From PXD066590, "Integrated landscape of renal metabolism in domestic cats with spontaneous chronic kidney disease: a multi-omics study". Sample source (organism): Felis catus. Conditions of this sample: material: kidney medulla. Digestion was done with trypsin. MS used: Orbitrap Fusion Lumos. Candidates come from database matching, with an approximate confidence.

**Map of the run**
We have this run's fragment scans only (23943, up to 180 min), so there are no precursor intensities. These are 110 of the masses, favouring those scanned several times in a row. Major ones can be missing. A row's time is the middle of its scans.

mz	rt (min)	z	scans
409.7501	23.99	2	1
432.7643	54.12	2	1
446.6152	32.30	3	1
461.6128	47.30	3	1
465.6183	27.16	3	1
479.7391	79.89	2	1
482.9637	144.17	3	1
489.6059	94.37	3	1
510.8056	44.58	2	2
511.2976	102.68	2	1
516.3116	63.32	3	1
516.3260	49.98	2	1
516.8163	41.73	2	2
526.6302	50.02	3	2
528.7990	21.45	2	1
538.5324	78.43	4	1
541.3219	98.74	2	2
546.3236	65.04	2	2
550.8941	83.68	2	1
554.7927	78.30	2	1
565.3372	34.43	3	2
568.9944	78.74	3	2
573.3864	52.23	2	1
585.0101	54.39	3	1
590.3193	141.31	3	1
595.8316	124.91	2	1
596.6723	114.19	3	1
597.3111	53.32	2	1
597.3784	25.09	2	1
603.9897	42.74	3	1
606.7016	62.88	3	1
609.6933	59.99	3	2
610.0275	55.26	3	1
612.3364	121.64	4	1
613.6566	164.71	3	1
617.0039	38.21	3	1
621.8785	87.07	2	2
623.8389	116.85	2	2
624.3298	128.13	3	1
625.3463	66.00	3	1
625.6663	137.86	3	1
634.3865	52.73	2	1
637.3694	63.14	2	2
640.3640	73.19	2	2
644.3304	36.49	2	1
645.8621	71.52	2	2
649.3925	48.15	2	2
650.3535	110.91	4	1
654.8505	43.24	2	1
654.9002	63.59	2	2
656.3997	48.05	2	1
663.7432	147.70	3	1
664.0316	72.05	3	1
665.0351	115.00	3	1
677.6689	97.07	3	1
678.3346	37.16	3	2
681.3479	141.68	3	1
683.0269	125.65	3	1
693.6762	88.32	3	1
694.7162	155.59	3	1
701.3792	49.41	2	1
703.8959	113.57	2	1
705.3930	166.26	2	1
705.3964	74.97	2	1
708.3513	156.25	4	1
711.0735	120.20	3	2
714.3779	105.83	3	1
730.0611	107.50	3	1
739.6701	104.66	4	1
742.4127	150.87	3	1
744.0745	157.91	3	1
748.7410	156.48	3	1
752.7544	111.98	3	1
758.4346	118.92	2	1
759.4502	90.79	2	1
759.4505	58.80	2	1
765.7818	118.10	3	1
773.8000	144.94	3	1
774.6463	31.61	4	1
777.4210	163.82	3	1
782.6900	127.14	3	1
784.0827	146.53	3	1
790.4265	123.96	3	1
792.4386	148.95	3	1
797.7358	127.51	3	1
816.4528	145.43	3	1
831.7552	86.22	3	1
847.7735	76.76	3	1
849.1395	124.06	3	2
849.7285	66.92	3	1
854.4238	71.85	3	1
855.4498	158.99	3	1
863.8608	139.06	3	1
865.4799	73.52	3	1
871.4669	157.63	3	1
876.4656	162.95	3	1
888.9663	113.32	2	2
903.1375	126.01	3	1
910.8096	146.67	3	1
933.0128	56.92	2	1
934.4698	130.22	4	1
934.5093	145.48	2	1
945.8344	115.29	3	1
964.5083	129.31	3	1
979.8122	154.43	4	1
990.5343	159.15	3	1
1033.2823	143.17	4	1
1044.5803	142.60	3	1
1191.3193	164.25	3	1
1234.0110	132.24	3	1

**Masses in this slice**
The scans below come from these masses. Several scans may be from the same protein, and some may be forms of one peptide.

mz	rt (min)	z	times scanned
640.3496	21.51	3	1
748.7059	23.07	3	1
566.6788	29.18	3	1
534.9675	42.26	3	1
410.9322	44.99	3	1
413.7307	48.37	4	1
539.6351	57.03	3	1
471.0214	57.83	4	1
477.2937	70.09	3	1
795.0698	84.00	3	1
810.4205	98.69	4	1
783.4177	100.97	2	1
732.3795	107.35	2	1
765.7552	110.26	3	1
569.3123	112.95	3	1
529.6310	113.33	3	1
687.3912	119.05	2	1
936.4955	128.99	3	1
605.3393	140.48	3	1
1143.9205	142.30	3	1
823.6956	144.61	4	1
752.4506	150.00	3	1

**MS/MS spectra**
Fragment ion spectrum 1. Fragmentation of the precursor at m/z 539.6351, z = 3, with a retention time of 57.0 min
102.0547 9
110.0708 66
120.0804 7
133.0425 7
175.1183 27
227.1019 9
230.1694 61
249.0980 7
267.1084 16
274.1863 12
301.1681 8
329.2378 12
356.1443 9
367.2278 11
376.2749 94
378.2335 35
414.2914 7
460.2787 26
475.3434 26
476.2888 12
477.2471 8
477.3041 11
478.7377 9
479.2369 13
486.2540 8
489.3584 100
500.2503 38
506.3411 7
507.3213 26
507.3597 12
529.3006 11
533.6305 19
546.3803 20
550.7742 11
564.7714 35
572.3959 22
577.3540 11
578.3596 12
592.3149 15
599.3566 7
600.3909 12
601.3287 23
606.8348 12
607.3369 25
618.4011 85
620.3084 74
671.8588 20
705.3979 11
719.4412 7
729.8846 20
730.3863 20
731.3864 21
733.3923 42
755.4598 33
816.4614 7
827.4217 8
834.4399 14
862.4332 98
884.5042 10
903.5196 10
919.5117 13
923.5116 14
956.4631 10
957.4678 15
Interpretation: [+229.1629]-VMC[+57.0215]IEHEIK[+229.1629]
Confidence: confident, 99%
Close rivals: none
Fragment assignments: immonium E at 102.0547; immonium H at 110.0708; immonium C(cam) at 133.0425; tag ion at 230.1694; int(EH-18) at 249.0980; int(EH) at 267.1084; b1 at 329.2378; y1 at 376.2749; y4^2 at 378.2335; b2 at 460.2787; y2 at 489.3584; b6^2 at 500.2503; precursor-18^3 at 533.6305; b7^2 at 564.7714; a3 at 592.3149; y3-18 at 600.3909; y3 at 618.4011; b3 at 620.3084; a4 at 705.3979; b4 at 733.3923; y4 at 755.4598; a5 at 834.4399; b5 at 862.4332; y5 at 884.5042

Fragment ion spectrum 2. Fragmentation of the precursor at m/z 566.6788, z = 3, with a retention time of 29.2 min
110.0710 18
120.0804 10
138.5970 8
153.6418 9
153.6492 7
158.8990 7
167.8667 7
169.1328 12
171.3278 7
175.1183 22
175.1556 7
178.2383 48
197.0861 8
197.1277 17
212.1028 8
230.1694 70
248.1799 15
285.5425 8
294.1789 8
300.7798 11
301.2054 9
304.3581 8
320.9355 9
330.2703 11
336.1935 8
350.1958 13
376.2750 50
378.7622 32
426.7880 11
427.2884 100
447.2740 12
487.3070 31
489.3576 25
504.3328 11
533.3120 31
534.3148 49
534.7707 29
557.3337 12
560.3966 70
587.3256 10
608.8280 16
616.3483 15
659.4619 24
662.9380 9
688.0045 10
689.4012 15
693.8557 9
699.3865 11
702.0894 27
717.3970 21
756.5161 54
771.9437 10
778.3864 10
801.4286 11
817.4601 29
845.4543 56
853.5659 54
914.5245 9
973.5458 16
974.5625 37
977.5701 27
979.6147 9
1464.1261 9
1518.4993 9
Interpretation: K[+229.1629]EETQPPVALK[+229.1629]
Confidence: fairly confident, 90%
Close rivals: [+229.1629]-KEETQPPVALK[+229.1629] [doubtful, 5%]
Positional isomers that this scan does not fully resolve.
Fragment assignments for the leading candidate: int(PV-28) at 169.1328; int(PV) at 197.1277; tag ion at 230.1694; int(PPV) at 294.1789; a1 at 330.2703; b4-18^2 at 350.1958; y1 at 376.2750; y5^2 at 378.7622; y6^2 at 427.2884; b2 at 487.3070; y2 at 489.3576; y3 at 560.3966; b3 at 616.3483; y4 at 659.4619; a4 at 689.4012; b4-18 at 699.3865; b4 at 717.3970; y5 at 756.5161; a5 at 817.4601; b5 at 845.4543; y6 at 853.5659

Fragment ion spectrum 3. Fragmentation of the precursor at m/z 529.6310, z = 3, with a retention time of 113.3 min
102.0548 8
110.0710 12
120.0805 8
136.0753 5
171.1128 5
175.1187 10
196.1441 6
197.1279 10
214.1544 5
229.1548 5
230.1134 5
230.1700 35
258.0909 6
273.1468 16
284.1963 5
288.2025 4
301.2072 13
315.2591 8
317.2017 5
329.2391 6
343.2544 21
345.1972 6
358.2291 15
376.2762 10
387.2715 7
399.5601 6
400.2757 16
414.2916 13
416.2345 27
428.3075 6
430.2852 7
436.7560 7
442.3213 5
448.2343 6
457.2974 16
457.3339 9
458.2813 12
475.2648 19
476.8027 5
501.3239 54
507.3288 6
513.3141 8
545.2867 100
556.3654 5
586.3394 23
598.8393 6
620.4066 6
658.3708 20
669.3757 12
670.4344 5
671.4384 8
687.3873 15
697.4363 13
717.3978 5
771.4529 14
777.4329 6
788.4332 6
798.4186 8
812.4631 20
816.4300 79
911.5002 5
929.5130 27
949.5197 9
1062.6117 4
Interpretation: [+229.1629]-QVETELLPC[+57.0215]LR
Confidence: confident, 99%
Close rivals: none
Fragment assignments: immonium E at 102.0548; y1 at 175.1187; tag ion at 230.1700; int(PC[+57.0215]) at 258.0909; y4^2 at 273.1468; y2 at 288.2025; b1 at 358.2291; y3 at 448.2343; b2 at 457.2974; y4 at 545.2867; b3 at 586.3394; y5 at 658.3708; b4-18 at 669.3757; b4 at 687.3873; y6 at 771.4529; a5 at 788.4332; b5-18 at 798.4186; b5 at 816.4300; b6-18 at 911.5002; b6 at 929.5130

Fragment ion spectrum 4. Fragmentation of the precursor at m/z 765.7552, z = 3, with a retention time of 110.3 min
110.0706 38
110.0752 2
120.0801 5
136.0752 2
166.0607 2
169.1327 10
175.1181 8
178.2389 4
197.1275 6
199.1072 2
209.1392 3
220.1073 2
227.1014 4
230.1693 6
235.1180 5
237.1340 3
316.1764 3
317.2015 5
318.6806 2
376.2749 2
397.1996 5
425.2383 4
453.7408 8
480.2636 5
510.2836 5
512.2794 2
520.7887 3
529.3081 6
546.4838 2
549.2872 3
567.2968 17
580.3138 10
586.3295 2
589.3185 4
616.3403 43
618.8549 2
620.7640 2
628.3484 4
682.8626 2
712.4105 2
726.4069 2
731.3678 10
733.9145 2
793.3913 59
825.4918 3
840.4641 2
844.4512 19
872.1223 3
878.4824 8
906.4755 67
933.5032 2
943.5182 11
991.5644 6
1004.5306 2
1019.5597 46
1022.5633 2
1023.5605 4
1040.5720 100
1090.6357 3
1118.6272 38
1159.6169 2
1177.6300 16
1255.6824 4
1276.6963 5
Interpretation: [+229.1629]-SYSPELIVHPVLDSPSAVR
Confidence: confident, 99%
Close rivals: none
Fragment assignments: immonium H at 110.0706; immonium Y at 136.0752; int(PV-28) at 169.1327; y1 at 175.1181; int(PV) at 197.1275; int(PE-28) at 199.1072; int(VH-28) at 209.1392; int(PE) at 227.1014; tag ion at 230.1693; int(HP) at 235.1180; int(VH) at 237.1340; b1 at 317.2015; int(PVLD) at 425.2383; b2 at 480.2636; y5-17 at 512.2794; y10^2 at 520.7887; y5 at 529.3081; b3-18 at 549.2872; b3 at 567.2968; y11-18^2 at 580.3138; y11^2 at 589.3185; y6 at 616.3403; b9^2 at 628.3484; b11^2 at 726.4069; y7 at 731.3678; b5 at 793.3913; b13^2 at 840.4641; y8 at 844.4512; a6 at 878.4824; b6 at 906.4755; y9 at 943.5182; a7 at 991.5644; b7 at 1019.5597; y10-18 at 1022.5633; y10 at 1040.5720; a8 at 1090.6357; b8 at 1118.6272; y11-18 at 1159.6169; y11 at 1177.6300; b9 at 1255.6824; y12 at 1276.6963

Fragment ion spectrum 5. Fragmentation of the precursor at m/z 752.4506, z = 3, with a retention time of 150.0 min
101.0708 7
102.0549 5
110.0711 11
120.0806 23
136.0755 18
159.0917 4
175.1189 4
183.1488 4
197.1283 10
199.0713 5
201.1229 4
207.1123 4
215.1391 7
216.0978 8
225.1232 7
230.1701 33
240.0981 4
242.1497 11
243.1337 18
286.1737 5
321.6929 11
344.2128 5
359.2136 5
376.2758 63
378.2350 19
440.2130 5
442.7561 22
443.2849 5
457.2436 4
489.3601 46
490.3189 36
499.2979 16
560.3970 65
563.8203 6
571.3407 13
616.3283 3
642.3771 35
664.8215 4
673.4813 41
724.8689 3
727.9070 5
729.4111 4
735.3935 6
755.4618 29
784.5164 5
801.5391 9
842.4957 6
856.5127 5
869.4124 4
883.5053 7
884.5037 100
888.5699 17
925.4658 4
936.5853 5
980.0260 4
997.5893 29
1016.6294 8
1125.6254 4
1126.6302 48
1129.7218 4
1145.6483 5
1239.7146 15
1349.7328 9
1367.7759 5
Interpretation: [+229.1629]-NVQALEIELQSQLALK[+229.1629]
Confidence: confident, 99%
Close rivals: none
Fragment assignments: immonium Q at 101.0708; immonium E at 102.0549; int(LE-28) at 215.1391; int(QS) at 216.0978; int(LE-18) at 225.1232; tag ion at 230.1701; int(LQ) at 242.1497; int(LE) at 243.1337; b1 at 344.2128; y1 at 376.2758; b2 at 443.2849; int(LQSQ) at 457.2436; y2 at 489.3601; y3 at 560.3970; b3 at 571.3407; b4 at 642.3771; y4 at 673.4813; b5 at 755.4618; y5-17 at 784.5164; y5 at 801.5391; a6 at 856.5127; b6 at 884.5037; y6 at 888.5699; b7 at 997.5893; y7 at 1016.6294; b8 at 1126.6302; y8 at 1129.7218; b9 at 1239.7146; b10 at 1367.7759

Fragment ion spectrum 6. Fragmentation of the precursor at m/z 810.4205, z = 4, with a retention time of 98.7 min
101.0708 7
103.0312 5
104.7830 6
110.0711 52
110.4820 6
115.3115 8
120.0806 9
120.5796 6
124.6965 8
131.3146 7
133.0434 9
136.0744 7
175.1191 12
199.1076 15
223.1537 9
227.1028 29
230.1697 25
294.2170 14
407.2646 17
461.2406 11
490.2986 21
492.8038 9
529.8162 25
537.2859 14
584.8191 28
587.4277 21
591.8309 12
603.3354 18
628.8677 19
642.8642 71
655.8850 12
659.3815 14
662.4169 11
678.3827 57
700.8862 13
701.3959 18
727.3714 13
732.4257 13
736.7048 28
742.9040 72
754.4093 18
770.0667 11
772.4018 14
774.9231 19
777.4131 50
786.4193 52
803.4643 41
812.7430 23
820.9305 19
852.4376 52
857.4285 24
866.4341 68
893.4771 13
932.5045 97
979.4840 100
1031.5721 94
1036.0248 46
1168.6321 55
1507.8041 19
Interpretation: [+229.1629]-K[+229.1629]PETSGPEAESC[+57.0215]PELHVEALETLTR
Confidence: confident, 99%
Close rivals: none
Fragment assignments: immonium H at 110.0711; immonium C(cam) at 133.0434; y1 at 175.1191; int(PE-28) at 199.1076; int(PE) at 227.1028; tag ion at 230.1697; b1^2 at 294.2170; b3^2 at 407.2646; y4 at 490.2986; b6^2 at 529.8162; y10^2 at 584.8191; b1 at 587.4277; b8^2 at 642.8642; b9^2 at 678.3827; y6 at 732.4257; b16^3 at 736.7048; b10^2 at 742.9040; y13^2 at 754.4093; b11-18^2 at 777.4131; b11^2 at 786.4193; y7 at 803.4643; b18^3 at 812.7430; b12-18^2 at 857.4285; b12^2 at 866.4341; y8 at 932.5045; b14^2 at 979.4840; y9 at 1031.5721; b15^2 at 1036.0248; y10 at 1168.6321; y13 at 1507.8041

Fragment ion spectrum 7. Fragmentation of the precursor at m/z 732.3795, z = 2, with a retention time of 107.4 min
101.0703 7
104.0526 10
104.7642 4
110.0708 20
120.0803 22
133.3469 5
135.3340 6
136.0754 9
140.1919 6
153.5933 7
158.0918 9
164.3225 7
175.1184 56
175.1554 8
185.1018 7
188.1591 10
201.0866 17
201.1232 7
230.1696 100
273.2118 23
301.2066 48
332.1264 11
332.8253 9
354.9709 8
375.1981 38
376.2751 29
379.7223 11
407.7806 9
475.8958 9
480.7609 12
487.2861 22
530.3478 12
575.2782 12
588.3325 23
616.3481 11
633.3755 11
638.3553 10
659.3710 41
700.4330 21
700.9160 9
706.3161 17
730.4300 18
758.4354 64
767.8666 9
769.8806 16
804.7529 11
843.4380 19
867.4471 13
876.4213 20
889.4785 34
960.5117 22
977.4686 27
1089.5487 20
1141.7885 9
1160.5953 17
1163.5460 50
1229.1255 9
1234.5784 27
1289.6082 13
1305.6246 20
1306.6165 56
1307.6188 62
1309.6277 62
Interpretation: [+229.1629]-AWTAVMAEAER
Confidence: confident, 99%
Close rivals: none
Fragment assignments: immonium M at 104.0526; y1-17 at 158.0918; y1 at 175.1184; int(AE) at 201.0866; tag ion at 230.1696; a1 at 273.2118; b1 at 301.2066; int(MAE) at 332.1264; y3 at 375.1981; b2 at 487.2861; y5 at 575.2782; b3 at 588.3325; b4 at 659.3710; y6 at 706.3161; b5 at 758.4354; y8 at 876.4213; b6 at 889.4785; b7 at 960.5117; y9 at 977.4686; b8 at 1089.5487; b9 at 1160.5953; y10 at 1163.5460

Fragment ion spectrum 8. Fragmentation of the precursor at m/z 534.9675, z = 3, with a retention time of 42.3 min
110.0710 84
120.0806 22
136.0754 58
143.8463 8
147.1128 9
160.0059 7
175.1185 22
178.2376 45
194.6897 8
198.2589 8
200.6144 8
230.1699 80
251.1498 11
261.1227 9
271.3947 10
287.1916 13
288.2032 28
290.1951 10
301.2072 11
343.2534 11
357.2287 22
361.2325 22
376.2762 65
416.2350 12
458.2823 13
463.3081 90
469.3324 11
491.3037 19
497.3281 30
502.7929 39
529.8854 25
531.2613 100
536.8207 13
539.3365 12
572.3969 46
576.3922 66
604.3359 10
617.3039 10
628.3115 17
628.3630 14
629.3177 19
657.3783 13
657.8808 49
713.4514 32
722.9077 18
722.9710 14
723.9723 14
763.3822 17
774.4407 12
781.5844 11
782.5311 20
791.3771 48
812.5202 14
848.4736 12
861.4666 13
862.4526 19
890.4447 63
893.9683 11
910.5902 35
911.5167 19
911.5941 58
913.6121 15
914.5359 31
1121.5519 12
Interpretation: [+229.1629]-ADDPYVHLSK[+229.1629]
Confidence: confident, 99%
Close rivals: none
Fragment assignments: immonium H at 110.0710; immonium Y at 136.0754; tag ion at 230.1699; int(HL) at 251.1498; int(PY) at 261.1227; b1 at 301.2072; y4^2 at 357.2287; y1 at 376.2762; b2 at 416.2350; y2 at 463.3081; b3 at 531.2613; y7^2 at 536.8207; y3 at 576.3922; b4 at 628.3115; y4 at 713.4514; a5 at 763.3822; b5 at 791.3771; y5 at 812.5202; a6 at 862.4526; b6 at 890.4447

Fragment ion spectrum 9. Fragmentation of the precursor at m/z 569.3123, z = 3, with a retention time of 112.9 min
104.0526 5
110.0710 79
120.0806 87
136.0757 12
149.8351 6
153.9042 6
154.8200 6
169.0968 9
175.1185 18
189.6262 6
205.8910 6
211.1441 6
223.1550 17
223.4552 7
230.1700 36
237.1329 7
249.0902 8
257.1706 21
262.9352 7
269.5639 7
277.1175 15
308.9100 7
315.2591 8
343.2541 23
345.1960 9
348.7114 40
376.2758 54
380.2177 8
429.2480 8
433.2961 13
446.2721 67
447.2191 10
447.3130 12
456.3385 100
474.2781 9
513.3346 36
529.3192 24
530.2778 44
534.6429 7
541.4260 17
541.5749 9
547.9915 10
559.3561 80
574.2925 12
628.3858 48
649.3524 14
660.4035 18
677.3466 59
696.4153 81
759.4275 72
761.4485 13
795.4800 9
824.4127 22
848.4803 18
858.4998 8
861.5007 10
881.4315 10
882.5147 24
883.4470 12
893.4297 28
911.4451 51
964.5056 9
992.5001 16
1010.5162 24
Interpretation: [+229.1629]-DQGFFSVHITGLR
Confidence: confident, 99%
Close rivals: none
Fragment assignments: immonium H at 110.0710; immonium F at 120.0806; y1 at 175.1185; tag ion at 230.1700; int(VH) at 237.1329; b1 at 345.1960; y6^2 at 348.7114; y4-17 at 429.2480; y4 at 446.2721; b3 at 530.2778; y5 at 559.3561; b8^2 at 574.2925; a4 at 649.3524; b4 at 677.3466; y6 at 696.4153; y7 at 795.4800; b5 at 824.4127; y8 at 882.5147; a6 at 883.4470; b6-18 at 893.4297; b6 at 911.4451; b7-18 at 992.5001; b7 at 1010.5162

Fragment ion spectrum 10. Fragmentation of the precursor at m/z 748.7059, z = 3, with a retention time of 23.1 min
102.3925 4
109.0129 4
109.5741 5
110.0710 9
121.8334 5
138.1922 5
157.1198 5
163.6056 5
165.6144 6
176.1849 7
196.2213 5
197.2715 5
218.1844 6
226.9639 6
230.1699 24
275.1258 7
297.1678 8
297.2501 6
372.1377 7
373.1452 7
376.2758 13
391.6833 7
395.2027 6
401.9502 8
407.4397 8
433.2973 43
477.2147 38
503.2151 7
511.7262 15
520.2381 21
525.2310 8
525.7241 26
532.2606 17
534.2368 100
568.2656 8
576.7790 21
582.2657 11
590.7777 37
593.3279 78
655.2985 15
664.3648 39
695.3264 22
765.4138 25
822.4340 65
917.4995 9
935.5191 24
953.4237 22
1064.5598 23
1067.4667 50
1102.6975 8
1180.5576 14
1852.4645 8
Interpretation: TGVHHYSGNNIELGTAC[+57.0215]GK[+229.1629]
Confidence: confident, 99%
Close rivals: none
Fragment assignments: immonium H at 110.0710; tag ion at 230.1699; int(HH) at 275.1258; y3^2 at 297.1678; int(SGNN) at 373.1452; y1 at 376.2758; b7^2 at 391.6833; b4 at 395.2027; y2 at 433.2973; b9^2 at 477.2147; b10-18^2 at 525.2310; b10-17^2 at 525.7241; b5 at 532.2606; b10^2 at 534.2368; b11-17^2 at 582.2657; b11^2 at 590.7777; y3 at 593.3279; b12^2 at 655.2985; y4 at 664.3648; b6 at 695.3264; y5 at 765.4138; y6 at 822.4340; y7-18 at 917.4995; y7 at 935.5191; b9 at 953.4237; y8 at 1064.5598; b10 at 1067.4667; b11 at 1180.5576

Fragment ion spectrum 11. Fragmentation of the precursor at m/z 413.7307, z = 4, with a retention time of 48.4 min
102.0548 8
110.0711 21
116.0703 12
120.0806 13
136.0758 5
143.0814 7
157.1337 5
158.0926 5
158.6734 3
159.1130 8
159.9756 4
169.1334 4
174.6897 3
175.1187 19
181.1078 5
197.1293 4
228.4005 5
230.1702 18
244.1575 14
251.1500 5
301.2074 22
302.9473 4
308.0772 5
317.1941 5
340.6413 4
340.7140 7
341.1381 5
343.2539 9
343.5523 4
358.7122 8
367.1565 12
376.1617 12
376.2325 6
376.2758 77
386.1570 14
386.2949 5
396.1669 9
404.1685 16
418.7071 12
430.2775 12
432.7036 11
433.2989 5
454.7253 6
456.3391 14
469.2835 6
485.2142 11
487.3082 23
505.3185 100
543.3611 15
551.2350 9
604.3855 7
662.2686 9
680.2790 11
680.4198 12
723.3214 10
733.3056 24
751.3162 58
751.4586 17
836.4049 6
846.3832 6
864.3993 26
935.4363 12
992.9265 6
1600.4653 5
Interpretation: EHHFEAIALVEK[+229.1629]
Confidence: confident, 99%
Close rivals: none
Fragment assignments: a1 at 102.0548; immonium H at 110.0711; immonium F at 120.0806; tag ion at 230.1702; y2-18^2 at 244.1575; b5^2 at 340.6413; b6-18^2 at 367.1565; b6^2 at 376.1617; y1 at 376.2758; b3-18 at 386.1570; b3 at 404.1685; b7^2 at 432.7036; int(HFEA) at 485.2142; y2-18 at 487.3082; y2 at 505.3185; b4 at 551.2350; y3 at 604.3855; b5-18 at 662.2686; b5 at 680.2790; a6 at 723.3214; b6-18 at 733.3056; b6 at 751.3162; a7 at 836.4049; b7-18 at 846.3832; b7 at 864.3993; b8 at 935.4363

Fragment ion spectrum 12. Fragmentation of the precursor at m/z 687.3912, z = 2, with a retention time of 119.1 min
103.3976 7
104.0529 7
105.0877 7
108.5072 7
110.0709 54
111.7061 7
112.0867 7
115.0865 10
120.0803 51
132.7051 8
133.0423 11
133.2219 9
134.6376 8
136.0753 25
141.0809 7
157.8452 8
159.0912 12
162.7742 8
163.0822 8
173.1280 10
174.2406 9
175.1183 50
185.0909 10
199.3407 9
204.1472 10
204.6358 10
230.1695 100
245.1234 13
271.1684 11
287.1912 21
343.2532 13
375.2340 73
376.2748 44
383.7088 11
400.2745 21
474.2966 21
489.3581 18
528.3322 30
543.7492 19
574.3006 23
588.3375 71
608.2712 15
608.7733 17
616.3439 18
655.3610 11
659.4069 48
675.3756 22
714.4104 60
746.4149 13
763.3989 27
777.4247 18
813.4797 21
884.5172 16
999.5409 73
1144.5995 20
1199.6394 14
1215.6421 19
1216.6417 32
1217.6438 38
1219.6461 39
Interpretation: unknown

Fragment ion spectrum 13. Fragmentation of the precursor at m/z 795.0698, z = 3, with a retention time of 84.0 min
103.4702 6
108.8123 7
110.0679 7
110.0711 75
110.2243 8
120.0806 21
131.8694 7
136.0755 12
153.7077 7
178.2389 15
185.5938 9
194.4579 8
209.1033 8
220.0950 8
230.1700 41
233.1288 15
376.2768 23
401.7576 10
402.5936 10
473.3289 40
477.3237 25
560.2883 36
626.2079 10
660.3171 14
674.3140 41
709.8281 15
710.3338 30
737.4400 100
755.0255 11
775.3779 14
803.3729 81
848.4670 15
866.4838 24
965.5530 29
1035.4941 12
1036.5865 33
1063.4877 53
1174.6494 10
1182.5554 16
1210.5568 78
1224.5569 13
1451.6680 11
Interpretation: [+229.1629]-SQN[+0.9840]GGEPYFHAVEPYTK[+229.1629]
Confidence: fairly confident, 95%
Close rivals: none
Fragment assignments: immonium H at 110.0711; immonium F at 120.0806; immonium Y at 136.0755; int(HA) at 209.1033; tag ion at 230.1700; y1 at 376.2768; y2 at 477.3237; b3 at 560.2883; b10^2 at 674.3140; b11^2 at 709.8281; y4 at 737.4400; a6 at 775.3779; b6 at 803.3729; y5-18 at 848.4670; y5 at 866.4838; y6 at 965.5530; a8 at 1035.4941; y7 at 1036.5865; b8 at 1063.4877; b9 at 1210.5568

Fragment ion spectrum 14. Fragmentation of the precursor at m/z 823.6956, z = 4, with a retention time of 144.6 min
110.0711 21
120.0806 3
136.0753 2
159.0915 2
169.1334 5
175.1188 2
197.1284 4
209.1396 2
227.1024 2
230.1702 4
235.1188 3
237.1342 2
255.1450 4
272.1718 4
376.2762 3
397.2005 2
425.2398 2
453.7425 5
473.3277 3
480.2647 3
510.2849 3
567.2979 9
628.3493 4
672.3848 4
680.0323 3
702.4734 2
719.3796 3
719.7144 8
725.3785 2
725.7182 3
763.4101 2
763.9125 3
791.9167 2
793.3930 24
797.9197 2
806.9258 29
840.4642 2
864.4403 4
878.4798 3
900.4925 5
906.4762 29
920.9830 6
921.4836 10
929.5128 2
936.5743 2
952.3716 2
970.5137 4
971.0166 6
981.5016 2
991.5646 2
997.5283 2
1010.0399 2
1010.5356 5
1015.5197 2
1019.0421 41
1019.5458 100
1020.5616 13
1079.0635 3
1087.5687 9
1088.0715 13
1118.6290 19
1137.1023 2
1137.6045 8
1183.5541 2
Relative to scan 4, this peptide measures about 996.51 Da heavier. Shared peaks include that scan's b2, b3, b5, b6, b8, b9^2, b13^2 and y1. Shifted by that mass, divided by the ion's charge: that scan's y10^2 to 1019.0421 (y18^2 here), y11^2 to 1087.5687 (y19^2 here).
Interpretation: [+229.1629]-SYSPELIVHPVLDSPSAVRDVETWLPR
Confidence: confident, 99%
Close rivals: none
Fragment assignments: immonium H at 110.0711; immonium Y at 136.0753; immonium W at 159.0915; int(PV-28) at 169.1334; y1 at 175.1188; int(PV) at 197.1284; int(VH-28) at 209.1396; int(PE) at 227.1024; tag ion at 230.1702; int(HP) at 235.1188; int(VH) at 237.1342; y2-17 at 255.1450; y2 at 272.1718; int(PVLD) at 425.2398; b2 at 480.2647; b3 at 567.2979; b9^2 at 628.3493; y5 at 672.3848; y19^3 at 725.3785; y19^3 M+1 at 725.7182; y13^2 at 763.4101; y13^2 M+1 at 763.9125; b5 at 793.3930; y14-18^2 at 797.9197; y14^2 at 806.9258; b13^2 at 840.4642; y15^2 at 864.4403; a6 at 878.4798; y7 at 900.4925; b6 at 906.4762; y16^2 at 920.9830; y16^2 M+1 at 921.4836; y17^2 at 970.5137; y17^2 M+1 at 971.0166; y18-18^2 at 1010.0399; y18-17^2 at 1010.5356; y8 at 1015.5197; y18^2 at 1019.0421; y19-17^2 at 1079.0635; y19^2 at 1087.5687; y19^2 M+1 at 1088.0715; b8 at 1118.6290; y20^2 at 1137.1023

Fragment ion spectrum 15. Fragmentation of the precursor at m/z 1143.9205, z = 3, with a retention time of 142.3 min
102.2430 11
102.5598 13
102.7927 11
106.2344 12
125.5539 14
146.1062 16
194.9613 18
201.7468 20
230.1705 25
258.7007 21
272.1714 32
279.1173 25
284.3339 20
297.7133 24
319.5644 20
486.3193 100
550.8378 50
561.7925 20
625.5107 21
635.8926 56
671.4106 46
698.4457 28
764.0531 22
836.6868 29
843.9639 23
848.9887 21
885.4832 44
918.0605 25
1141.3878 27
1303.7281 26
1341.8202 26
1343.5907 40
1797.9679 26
Interpretation: [+229.1629]-K[+229.1629]VAVDELGAQGC[+57.0215]TVTVSDLYAMDFEPR
Confidence: fairly confident, 90%
Close rivals: none
Fragment assignments: tag ion at 230.1705; y2 at 272.1714; b5^2 at 486.3193; b6^2 at 550.8378; b8^2 at 635.8926; b9^2 at 671.4106; b12^2 at 843.9639; b13-18^2 at 885.4832; b9 at 1341.8202; y11 at 1343.5907

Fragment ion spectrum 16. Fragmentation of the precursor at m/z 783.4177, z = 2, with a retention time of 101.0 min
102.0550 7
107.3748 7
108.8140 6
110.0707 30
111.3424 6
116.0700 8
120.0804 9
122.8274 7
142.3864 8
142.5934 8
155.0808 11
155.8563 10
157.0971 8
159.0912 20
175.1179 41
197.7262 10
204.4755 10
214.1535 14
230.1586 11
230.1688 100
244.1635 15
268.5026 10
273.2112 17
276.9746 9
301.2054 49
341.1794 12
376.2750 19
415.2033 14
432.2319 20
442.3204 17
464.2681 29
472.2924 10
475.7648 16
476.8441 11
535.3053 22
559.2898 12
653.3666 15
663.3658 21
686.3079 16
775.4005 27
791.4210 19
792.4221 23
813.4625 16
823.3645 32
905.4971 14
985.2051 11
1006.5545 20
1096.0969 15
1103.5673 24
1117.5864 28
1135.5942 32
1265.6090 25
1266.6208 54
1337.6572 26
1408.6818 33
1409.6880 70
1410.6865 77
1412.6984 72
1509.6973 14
Interpretation: [+229.1629]-AYAQQLTEWAR
Confidence: confident, 99%
Close rivals: none
Fragment assignments: immonium E at 102.0550; immonium W at 159.0912; y1 at 175.1179; tag ion at 230.1688; a1 at 273.2112; b1 at 301.2054; y3-17 at 415.2033; y3 at 432.2319; b2 at 464.2681; b3 at 535.3053; b4 at 663.3658; y6 at 775.4005; b5 at 791.4210; y10 at 1265.6090

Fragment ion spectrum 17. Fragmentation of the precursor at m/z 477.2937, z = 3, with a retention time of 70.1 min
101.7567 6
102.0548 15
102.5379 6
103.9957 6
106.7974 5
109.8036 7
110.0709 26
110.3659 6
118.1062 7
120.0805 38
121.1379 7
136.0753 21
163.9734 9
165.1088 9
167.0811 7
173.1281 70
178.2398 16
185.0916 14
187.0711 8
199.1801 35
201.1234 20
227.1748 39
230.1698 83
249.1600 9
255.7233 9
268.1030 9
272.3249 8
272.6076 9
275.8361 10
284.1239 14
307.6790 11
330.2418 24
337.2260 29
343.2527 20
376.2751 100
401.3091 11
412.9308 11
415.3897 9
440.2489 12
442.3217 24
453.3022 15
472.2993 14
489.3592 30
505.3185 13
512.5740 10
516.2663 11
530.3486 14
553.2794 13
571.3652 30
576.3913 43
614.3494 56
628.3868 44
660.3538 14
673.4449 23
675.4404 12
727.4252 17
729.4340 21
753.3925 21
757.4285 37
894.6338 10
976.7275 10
Interpretation: [+229.1629]-IVEGEPSLK[+229.1629]
Confidence: confident, 99%
Close rivals: none
Fragment assignments: immonium E at 102.0548; tag ion at 230.1698; int(GEP) at 284.1239; y4^2 at 337.2260; b1 at 343.2527; y1 at 376.2751; b2 at 442.3217; y2 at 489.3592; b3 at 571.3652; y3 at 576.3913; b4 at 628.3868; y4 at 673.4449; a5 at 729.4340; b5 at 757.4285

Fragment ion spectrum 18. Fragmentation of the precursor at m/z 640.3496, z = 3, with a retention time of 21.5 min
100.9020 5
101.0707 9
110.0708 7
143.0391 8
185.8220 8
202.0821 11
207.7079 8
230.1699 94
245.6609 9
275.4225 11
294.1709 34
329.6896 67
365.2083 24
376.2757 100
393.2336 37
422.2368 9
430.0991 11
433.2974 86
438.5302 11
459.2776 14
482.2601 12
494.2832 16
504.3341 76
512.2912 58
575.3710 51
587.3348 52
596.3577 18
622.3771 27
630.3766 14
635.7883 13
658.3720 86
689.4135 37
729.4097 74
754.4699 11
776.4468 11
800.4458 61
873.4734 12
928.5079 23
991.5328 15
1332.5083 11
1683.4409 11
Interpretation: [+229.1629]-SAAQAAAQTNSNAAGK[+229.1629]
Confidence: confident, 99%
Close rivals: none
Fragment assignments: immonium Q at 101.0707; int(NS) at 202.0821; tag ion at 230.1699; y1 at 376.2757; y2 at 433.2974; b3 at 459.2776; y3 at 504.3341; y4 at 575.3710; b4 at 587.3348; a5 at 630.3766; b5 at 658.3720; y5 at 689.4135; b6 at 729.4097; y6 at 776.4468; b7 at 800.4458; b8 at 928.5079; y8 at 991.5328

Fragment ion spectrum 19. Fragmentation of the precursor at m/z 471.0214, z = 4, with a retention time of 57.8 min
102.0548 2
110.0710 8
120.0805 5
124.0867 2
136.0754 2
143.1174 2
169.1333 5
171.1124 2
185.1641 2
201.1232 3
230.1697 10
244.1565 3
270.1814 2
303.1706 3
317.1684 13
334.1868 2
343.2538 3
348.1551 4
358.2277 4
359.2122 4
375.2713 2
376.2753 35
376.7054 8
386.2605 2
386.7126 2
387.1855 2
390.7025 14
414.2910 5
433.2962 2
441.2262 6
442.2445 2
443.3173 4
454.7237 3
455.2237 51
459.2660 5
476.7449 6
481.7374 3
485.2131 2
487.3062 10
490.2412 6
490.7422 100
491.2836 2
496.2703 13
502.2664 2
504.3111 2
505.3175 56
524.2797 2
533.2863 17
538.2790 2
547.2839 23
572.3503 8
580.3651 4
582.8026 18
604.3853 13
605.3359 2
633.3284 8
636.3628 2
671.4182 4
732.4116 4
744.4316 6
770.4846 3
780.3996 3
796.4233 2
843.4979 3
Compared with scan 11, this peptide measures about 229.16 Da heavier. Shared peaks include scan 11's y1, y2 and y3. Moved by the same mass, divided by the ion's charge: that scan's b3 to 633.3284, b4 to 780.3996, b5^2 to 455.2237, b6^2 to 490.7422, b7^2 to 547.2839.
Interpretation: [+229.1629]-EHHFEAIALVEK[+229.1629]
Confidence: confident, 99%
Close rivals: none
Fragment assignments: immonium E at 102.0548; immonium H at 110.0710; immonium F at 120.0805; tag ion at 230.1697; y2-18^2 at 244.1565; b3^2 at 317.1684; int(FEA) at 348.1551; b1 at 359.2122; y1 at 376.2753; b4^2 at 390.7025; b5^2 at 455.2237; b6-18^2 at 481.7374; int(HFEA) at 485.2131; y2-18 at 487.3062; b6^2 at 490.7422; b2 at 496.2703; y2 at 505.3175; b7-18^2 at 538.2790; b7^2 at 547.2839; b8^2 at 582.8026; y3 at 604.3853; a3 at 605.3359; b3 at 633.3284; b4 at 780.3996

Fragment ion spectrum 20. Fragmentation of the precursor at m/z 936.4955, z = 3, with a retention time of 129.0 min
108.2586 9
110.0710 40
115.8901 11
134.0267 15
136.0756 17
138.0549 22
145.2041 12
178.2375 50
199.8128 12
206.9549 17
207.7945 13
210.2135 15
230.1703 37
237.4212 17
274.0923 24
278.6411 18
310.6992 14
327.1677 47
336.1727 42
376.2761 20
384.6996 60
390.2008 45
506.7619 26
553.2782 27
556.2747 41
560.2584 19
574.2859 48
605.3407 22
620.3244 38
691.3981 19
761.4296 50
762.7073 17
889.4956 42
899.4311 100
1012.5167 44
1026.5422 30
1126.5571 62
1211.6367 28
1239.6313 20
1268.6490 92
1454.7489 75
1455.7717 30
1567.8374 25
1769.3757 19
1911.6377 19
Interpretation: [+229.1629]-C[+57.0215]PSPPMINLISVGGQHQGVYGLPR isolated at M+1
Confidence: confident, 99%
Close rivals: none
Fragment assignments: immonium H at 110.0710; immonium Y at 136.0756; tag ion at 230.1703; b1 at 390.2008; int(PPMIN) at 553.2782; b3-18 at 556.2747; b3 at 574.2859; y5 at 605.3407; y7 at 761.4296; y8 at 889.4956; b6 at 899.4311; b7 at 1012.5167; y9 at 1026.5422; b8 at 1126.5571; y11 at 1211.6367; b9 at 1239.6313; y12 at 1268.6490; y14 at 1454.7489; y15 at 1567.8374

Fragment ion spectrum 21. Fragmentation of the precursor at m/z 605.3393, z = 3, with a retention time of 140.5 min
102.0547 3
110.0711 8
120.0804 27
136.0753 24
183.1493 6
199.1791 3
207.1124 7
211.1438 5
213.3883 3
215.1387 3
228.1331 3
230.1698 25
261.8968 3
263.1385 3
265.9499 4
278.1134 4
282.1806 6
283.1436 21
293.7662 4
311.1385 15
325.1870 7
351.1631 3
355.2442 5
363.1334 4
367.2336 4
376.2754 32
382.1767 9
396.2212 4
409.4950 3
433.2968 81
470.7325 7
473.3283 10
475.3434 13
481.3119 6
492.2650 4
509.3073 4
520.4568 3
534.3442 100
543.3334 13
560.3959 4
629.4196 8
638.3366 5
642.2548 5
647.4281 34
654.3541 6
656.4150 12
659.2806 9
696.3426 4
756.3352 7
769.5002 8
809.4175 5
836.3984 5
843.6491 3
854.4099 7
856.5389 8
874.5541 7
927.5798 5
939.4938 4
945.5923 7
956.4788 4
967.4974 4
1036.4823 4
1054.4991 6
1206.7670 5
Interpretation: FYAYNPLAGGLLTGK[+229.1629]
Confidence: confident, 99%
Close rivals: none
Fragment assignments: immonium F at 120.0804; immonium Y at 136.0753; int(PL-28) at 183.1493; int(PL) at 211.1438; int(LT) at 215.1387; int(GGL) at 228.1331; tag ion at 230.1698; int(YN) at 278.1134; int(PLA) at 282.1806; a2 at 283.1436; b2 at 311.1385; int(NPL) at 325.1870; y1 at 376.2754; b3 at 382.1767; int(NPLA) at 396.2212; y2 at 433.2968; int(PLAGGL) at 509.3073; y3 at 534.3442; y4-18 at 629.4196; b5-17 at 642.2548; y4 at 647.4281; b5 at 659.2806; b6 at 756.3352; y7-18 at 856.5389; y7 at 874.5541; y8-18 at 927.5798; y8 at 945.5923; b10-18 at 1036.4823; b10 at 1054.4991

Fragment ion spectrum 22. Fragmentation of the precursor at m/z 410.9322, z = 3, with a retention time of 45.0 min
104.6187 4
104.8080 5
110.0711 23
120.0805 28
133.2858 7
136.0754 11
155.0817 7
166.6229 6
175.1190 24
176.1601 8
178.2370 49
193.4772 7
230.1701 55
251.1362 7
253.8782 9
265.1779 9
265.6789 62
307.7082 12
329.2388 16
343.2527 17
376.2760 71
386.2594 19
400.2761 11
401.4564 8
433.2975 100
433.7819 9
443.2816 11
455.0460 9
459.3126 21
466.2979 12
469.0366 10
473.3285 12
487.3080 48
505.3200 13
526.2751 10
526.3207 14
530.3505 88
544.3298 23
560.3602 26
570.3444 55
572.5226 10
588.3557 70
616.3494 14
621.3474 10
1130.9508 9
Interpretation: [+229.1629]-VGTTLPGK[+229.1629]
Confidence: confident, 99%
Close rivals: none
Fragment assignments: int(PG) at 155.0817; tag ion at 230.1701; y3^2 at 265.6789; b1 at 329.2388; y1 at 376.2760; b2 at 386.2594; y2 at 433.2975; a3 at 459.3126; b3 at 487.3080; y3 at 530.3505; a4 at 560.3602; b4-18 at 570.3444; b4 at 588.3557

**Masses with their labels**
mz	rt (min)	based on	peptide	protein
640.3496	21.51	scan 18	[+229.1629]-SAAQAAAQTNSNAAGK[+229.1629]	SERBP1
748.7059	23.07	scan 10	TGVHHYSGNNIELGTAC[+57.0215]GK[+229.1629]	RPL30
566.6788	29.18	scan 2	K[+229.1629]EETQPPVALK[+229.1629] (site uncertain)	SERBP1
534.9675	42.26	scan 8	[+229.1629]-ADDPYVHLSK[+229.1629]	ABCF1
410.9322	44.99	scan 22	[+229.1629]-VGTTLPGK[+229.1629]	GBE1
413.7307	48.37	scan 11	EHHFEAIALVEK[+229.1629]	NADP-dependent oxidoreductase domain-containing protein (A0ABI7ZPU9)
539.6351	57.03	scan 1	[+229.1629]-VMC[+57.0215]IEHEIK[+229.1629]	STAT1
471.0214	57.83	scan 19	[+229.1629]-EHHFEAIALVEK[+229.1629]	NADP-dependent oxidoreductase domain-containing protein (A0ABI7ZPU9)
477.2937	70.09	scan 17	[+229.1629]-IVEGEPSLK[+229.1629]	PIGR
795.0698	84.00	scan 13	[+229.1629]-SQN[+0.9840]GGEPYFHAVEPYTK[+229.1629]	STAT1
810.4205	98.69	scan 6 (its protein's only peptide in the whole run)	[+229.1629]-K[+229.1629]PETSGPEAESC[+57.0215]PELHVEALETLTR	WDR91 (rests on one peptide)
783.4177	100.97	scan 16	[+229.1629]-AYAQQLTEWAR	PACSIN2
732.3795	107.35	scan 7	[+229.1629]-AWTAVMAEAER	PACSIN2
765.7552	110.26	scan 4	[+229.1629]-SYSPELIVHPVLDSPSAVR	CARKD
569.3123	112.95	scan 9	[+229.1629]-DQGFFSVHITGLR	PIGR
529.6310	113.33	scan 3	[+229.1629]-QVETELLPC[+57.0215]LR	NADP-dependent oxidoreductase domain-containing protein (A0ABI7ZPU9)
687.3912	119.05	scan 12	unlabelled	-
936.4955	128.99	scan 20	[+229.1629]-C[+57.0215]PSPPMINLISVGGQHQGVYGLPR isolated at M+1	PPT1
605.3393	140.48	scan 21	FYAYNPLAGGLLTGK[+229.1629]	NADP-dependent oxidoreductase domain-containing protein (A0ABI7ZPU9)
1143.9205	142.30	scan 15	[+229.1629]-K[+229.1629]VAVDELGAQGC[+57.0215]TVTVSDLYAMDFEPR	NQO2
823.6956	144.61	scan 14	[+229.1629]-SYSPELIVHPVLDSPSAVRDVETWLPR	CARKD
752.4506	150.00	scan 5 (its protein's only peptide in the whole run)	[+229.1629]-NVQALEIELQSQLALK[+229.1629]	KRT10 of Homo sapiens (or a close relative), a contaminant (rests on one peptide)

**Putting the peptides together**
- Scans 1 and 13: 2 peptides of Signal transducer and activator of transcription (STAT1, A0ABI7ZKF4). These scans cover residues 288-296 and 755-771 of its 885 residues.
- Scans 2 and 18: 2 peptides of Hyaluronan/mRNA-binding protein domain-containing protein (SERBP1, A0ABI7ZC15). These scans cover residues 53-68 and 92-102 of its 407 residues.
- Scans 3, 11, 19 and 21: 3 peptides of NADP-dependent oxidoreductase domain-containing protein (A0ABI7ZPU9). These scans cover residues 180-190, 196-210 and 241-252 of its 333 residues.
- Scans 4 and 14: 2 peptides of ATP-dependent (S)-NAD(P)H-hydrate dehydratase (CARKD, A0ABI7WHA6). These scans cover residues 89-115 of its 318 residues.
- Scans 7 and 16: 2 peptides of Protein kinase C and casein kinase substrate in neurons 2 (PACSIN2, A0ABI7Y6R8). These scans cover residues 109-119 and 137-147 of its 541 residues.
- Scans 9 and 17: 2 peptides of Polymeric immunoglobulin receptor (PIGR, A0ABI7W8F2). These scans cover residues 303-315 and 456-464 of its 760 residues.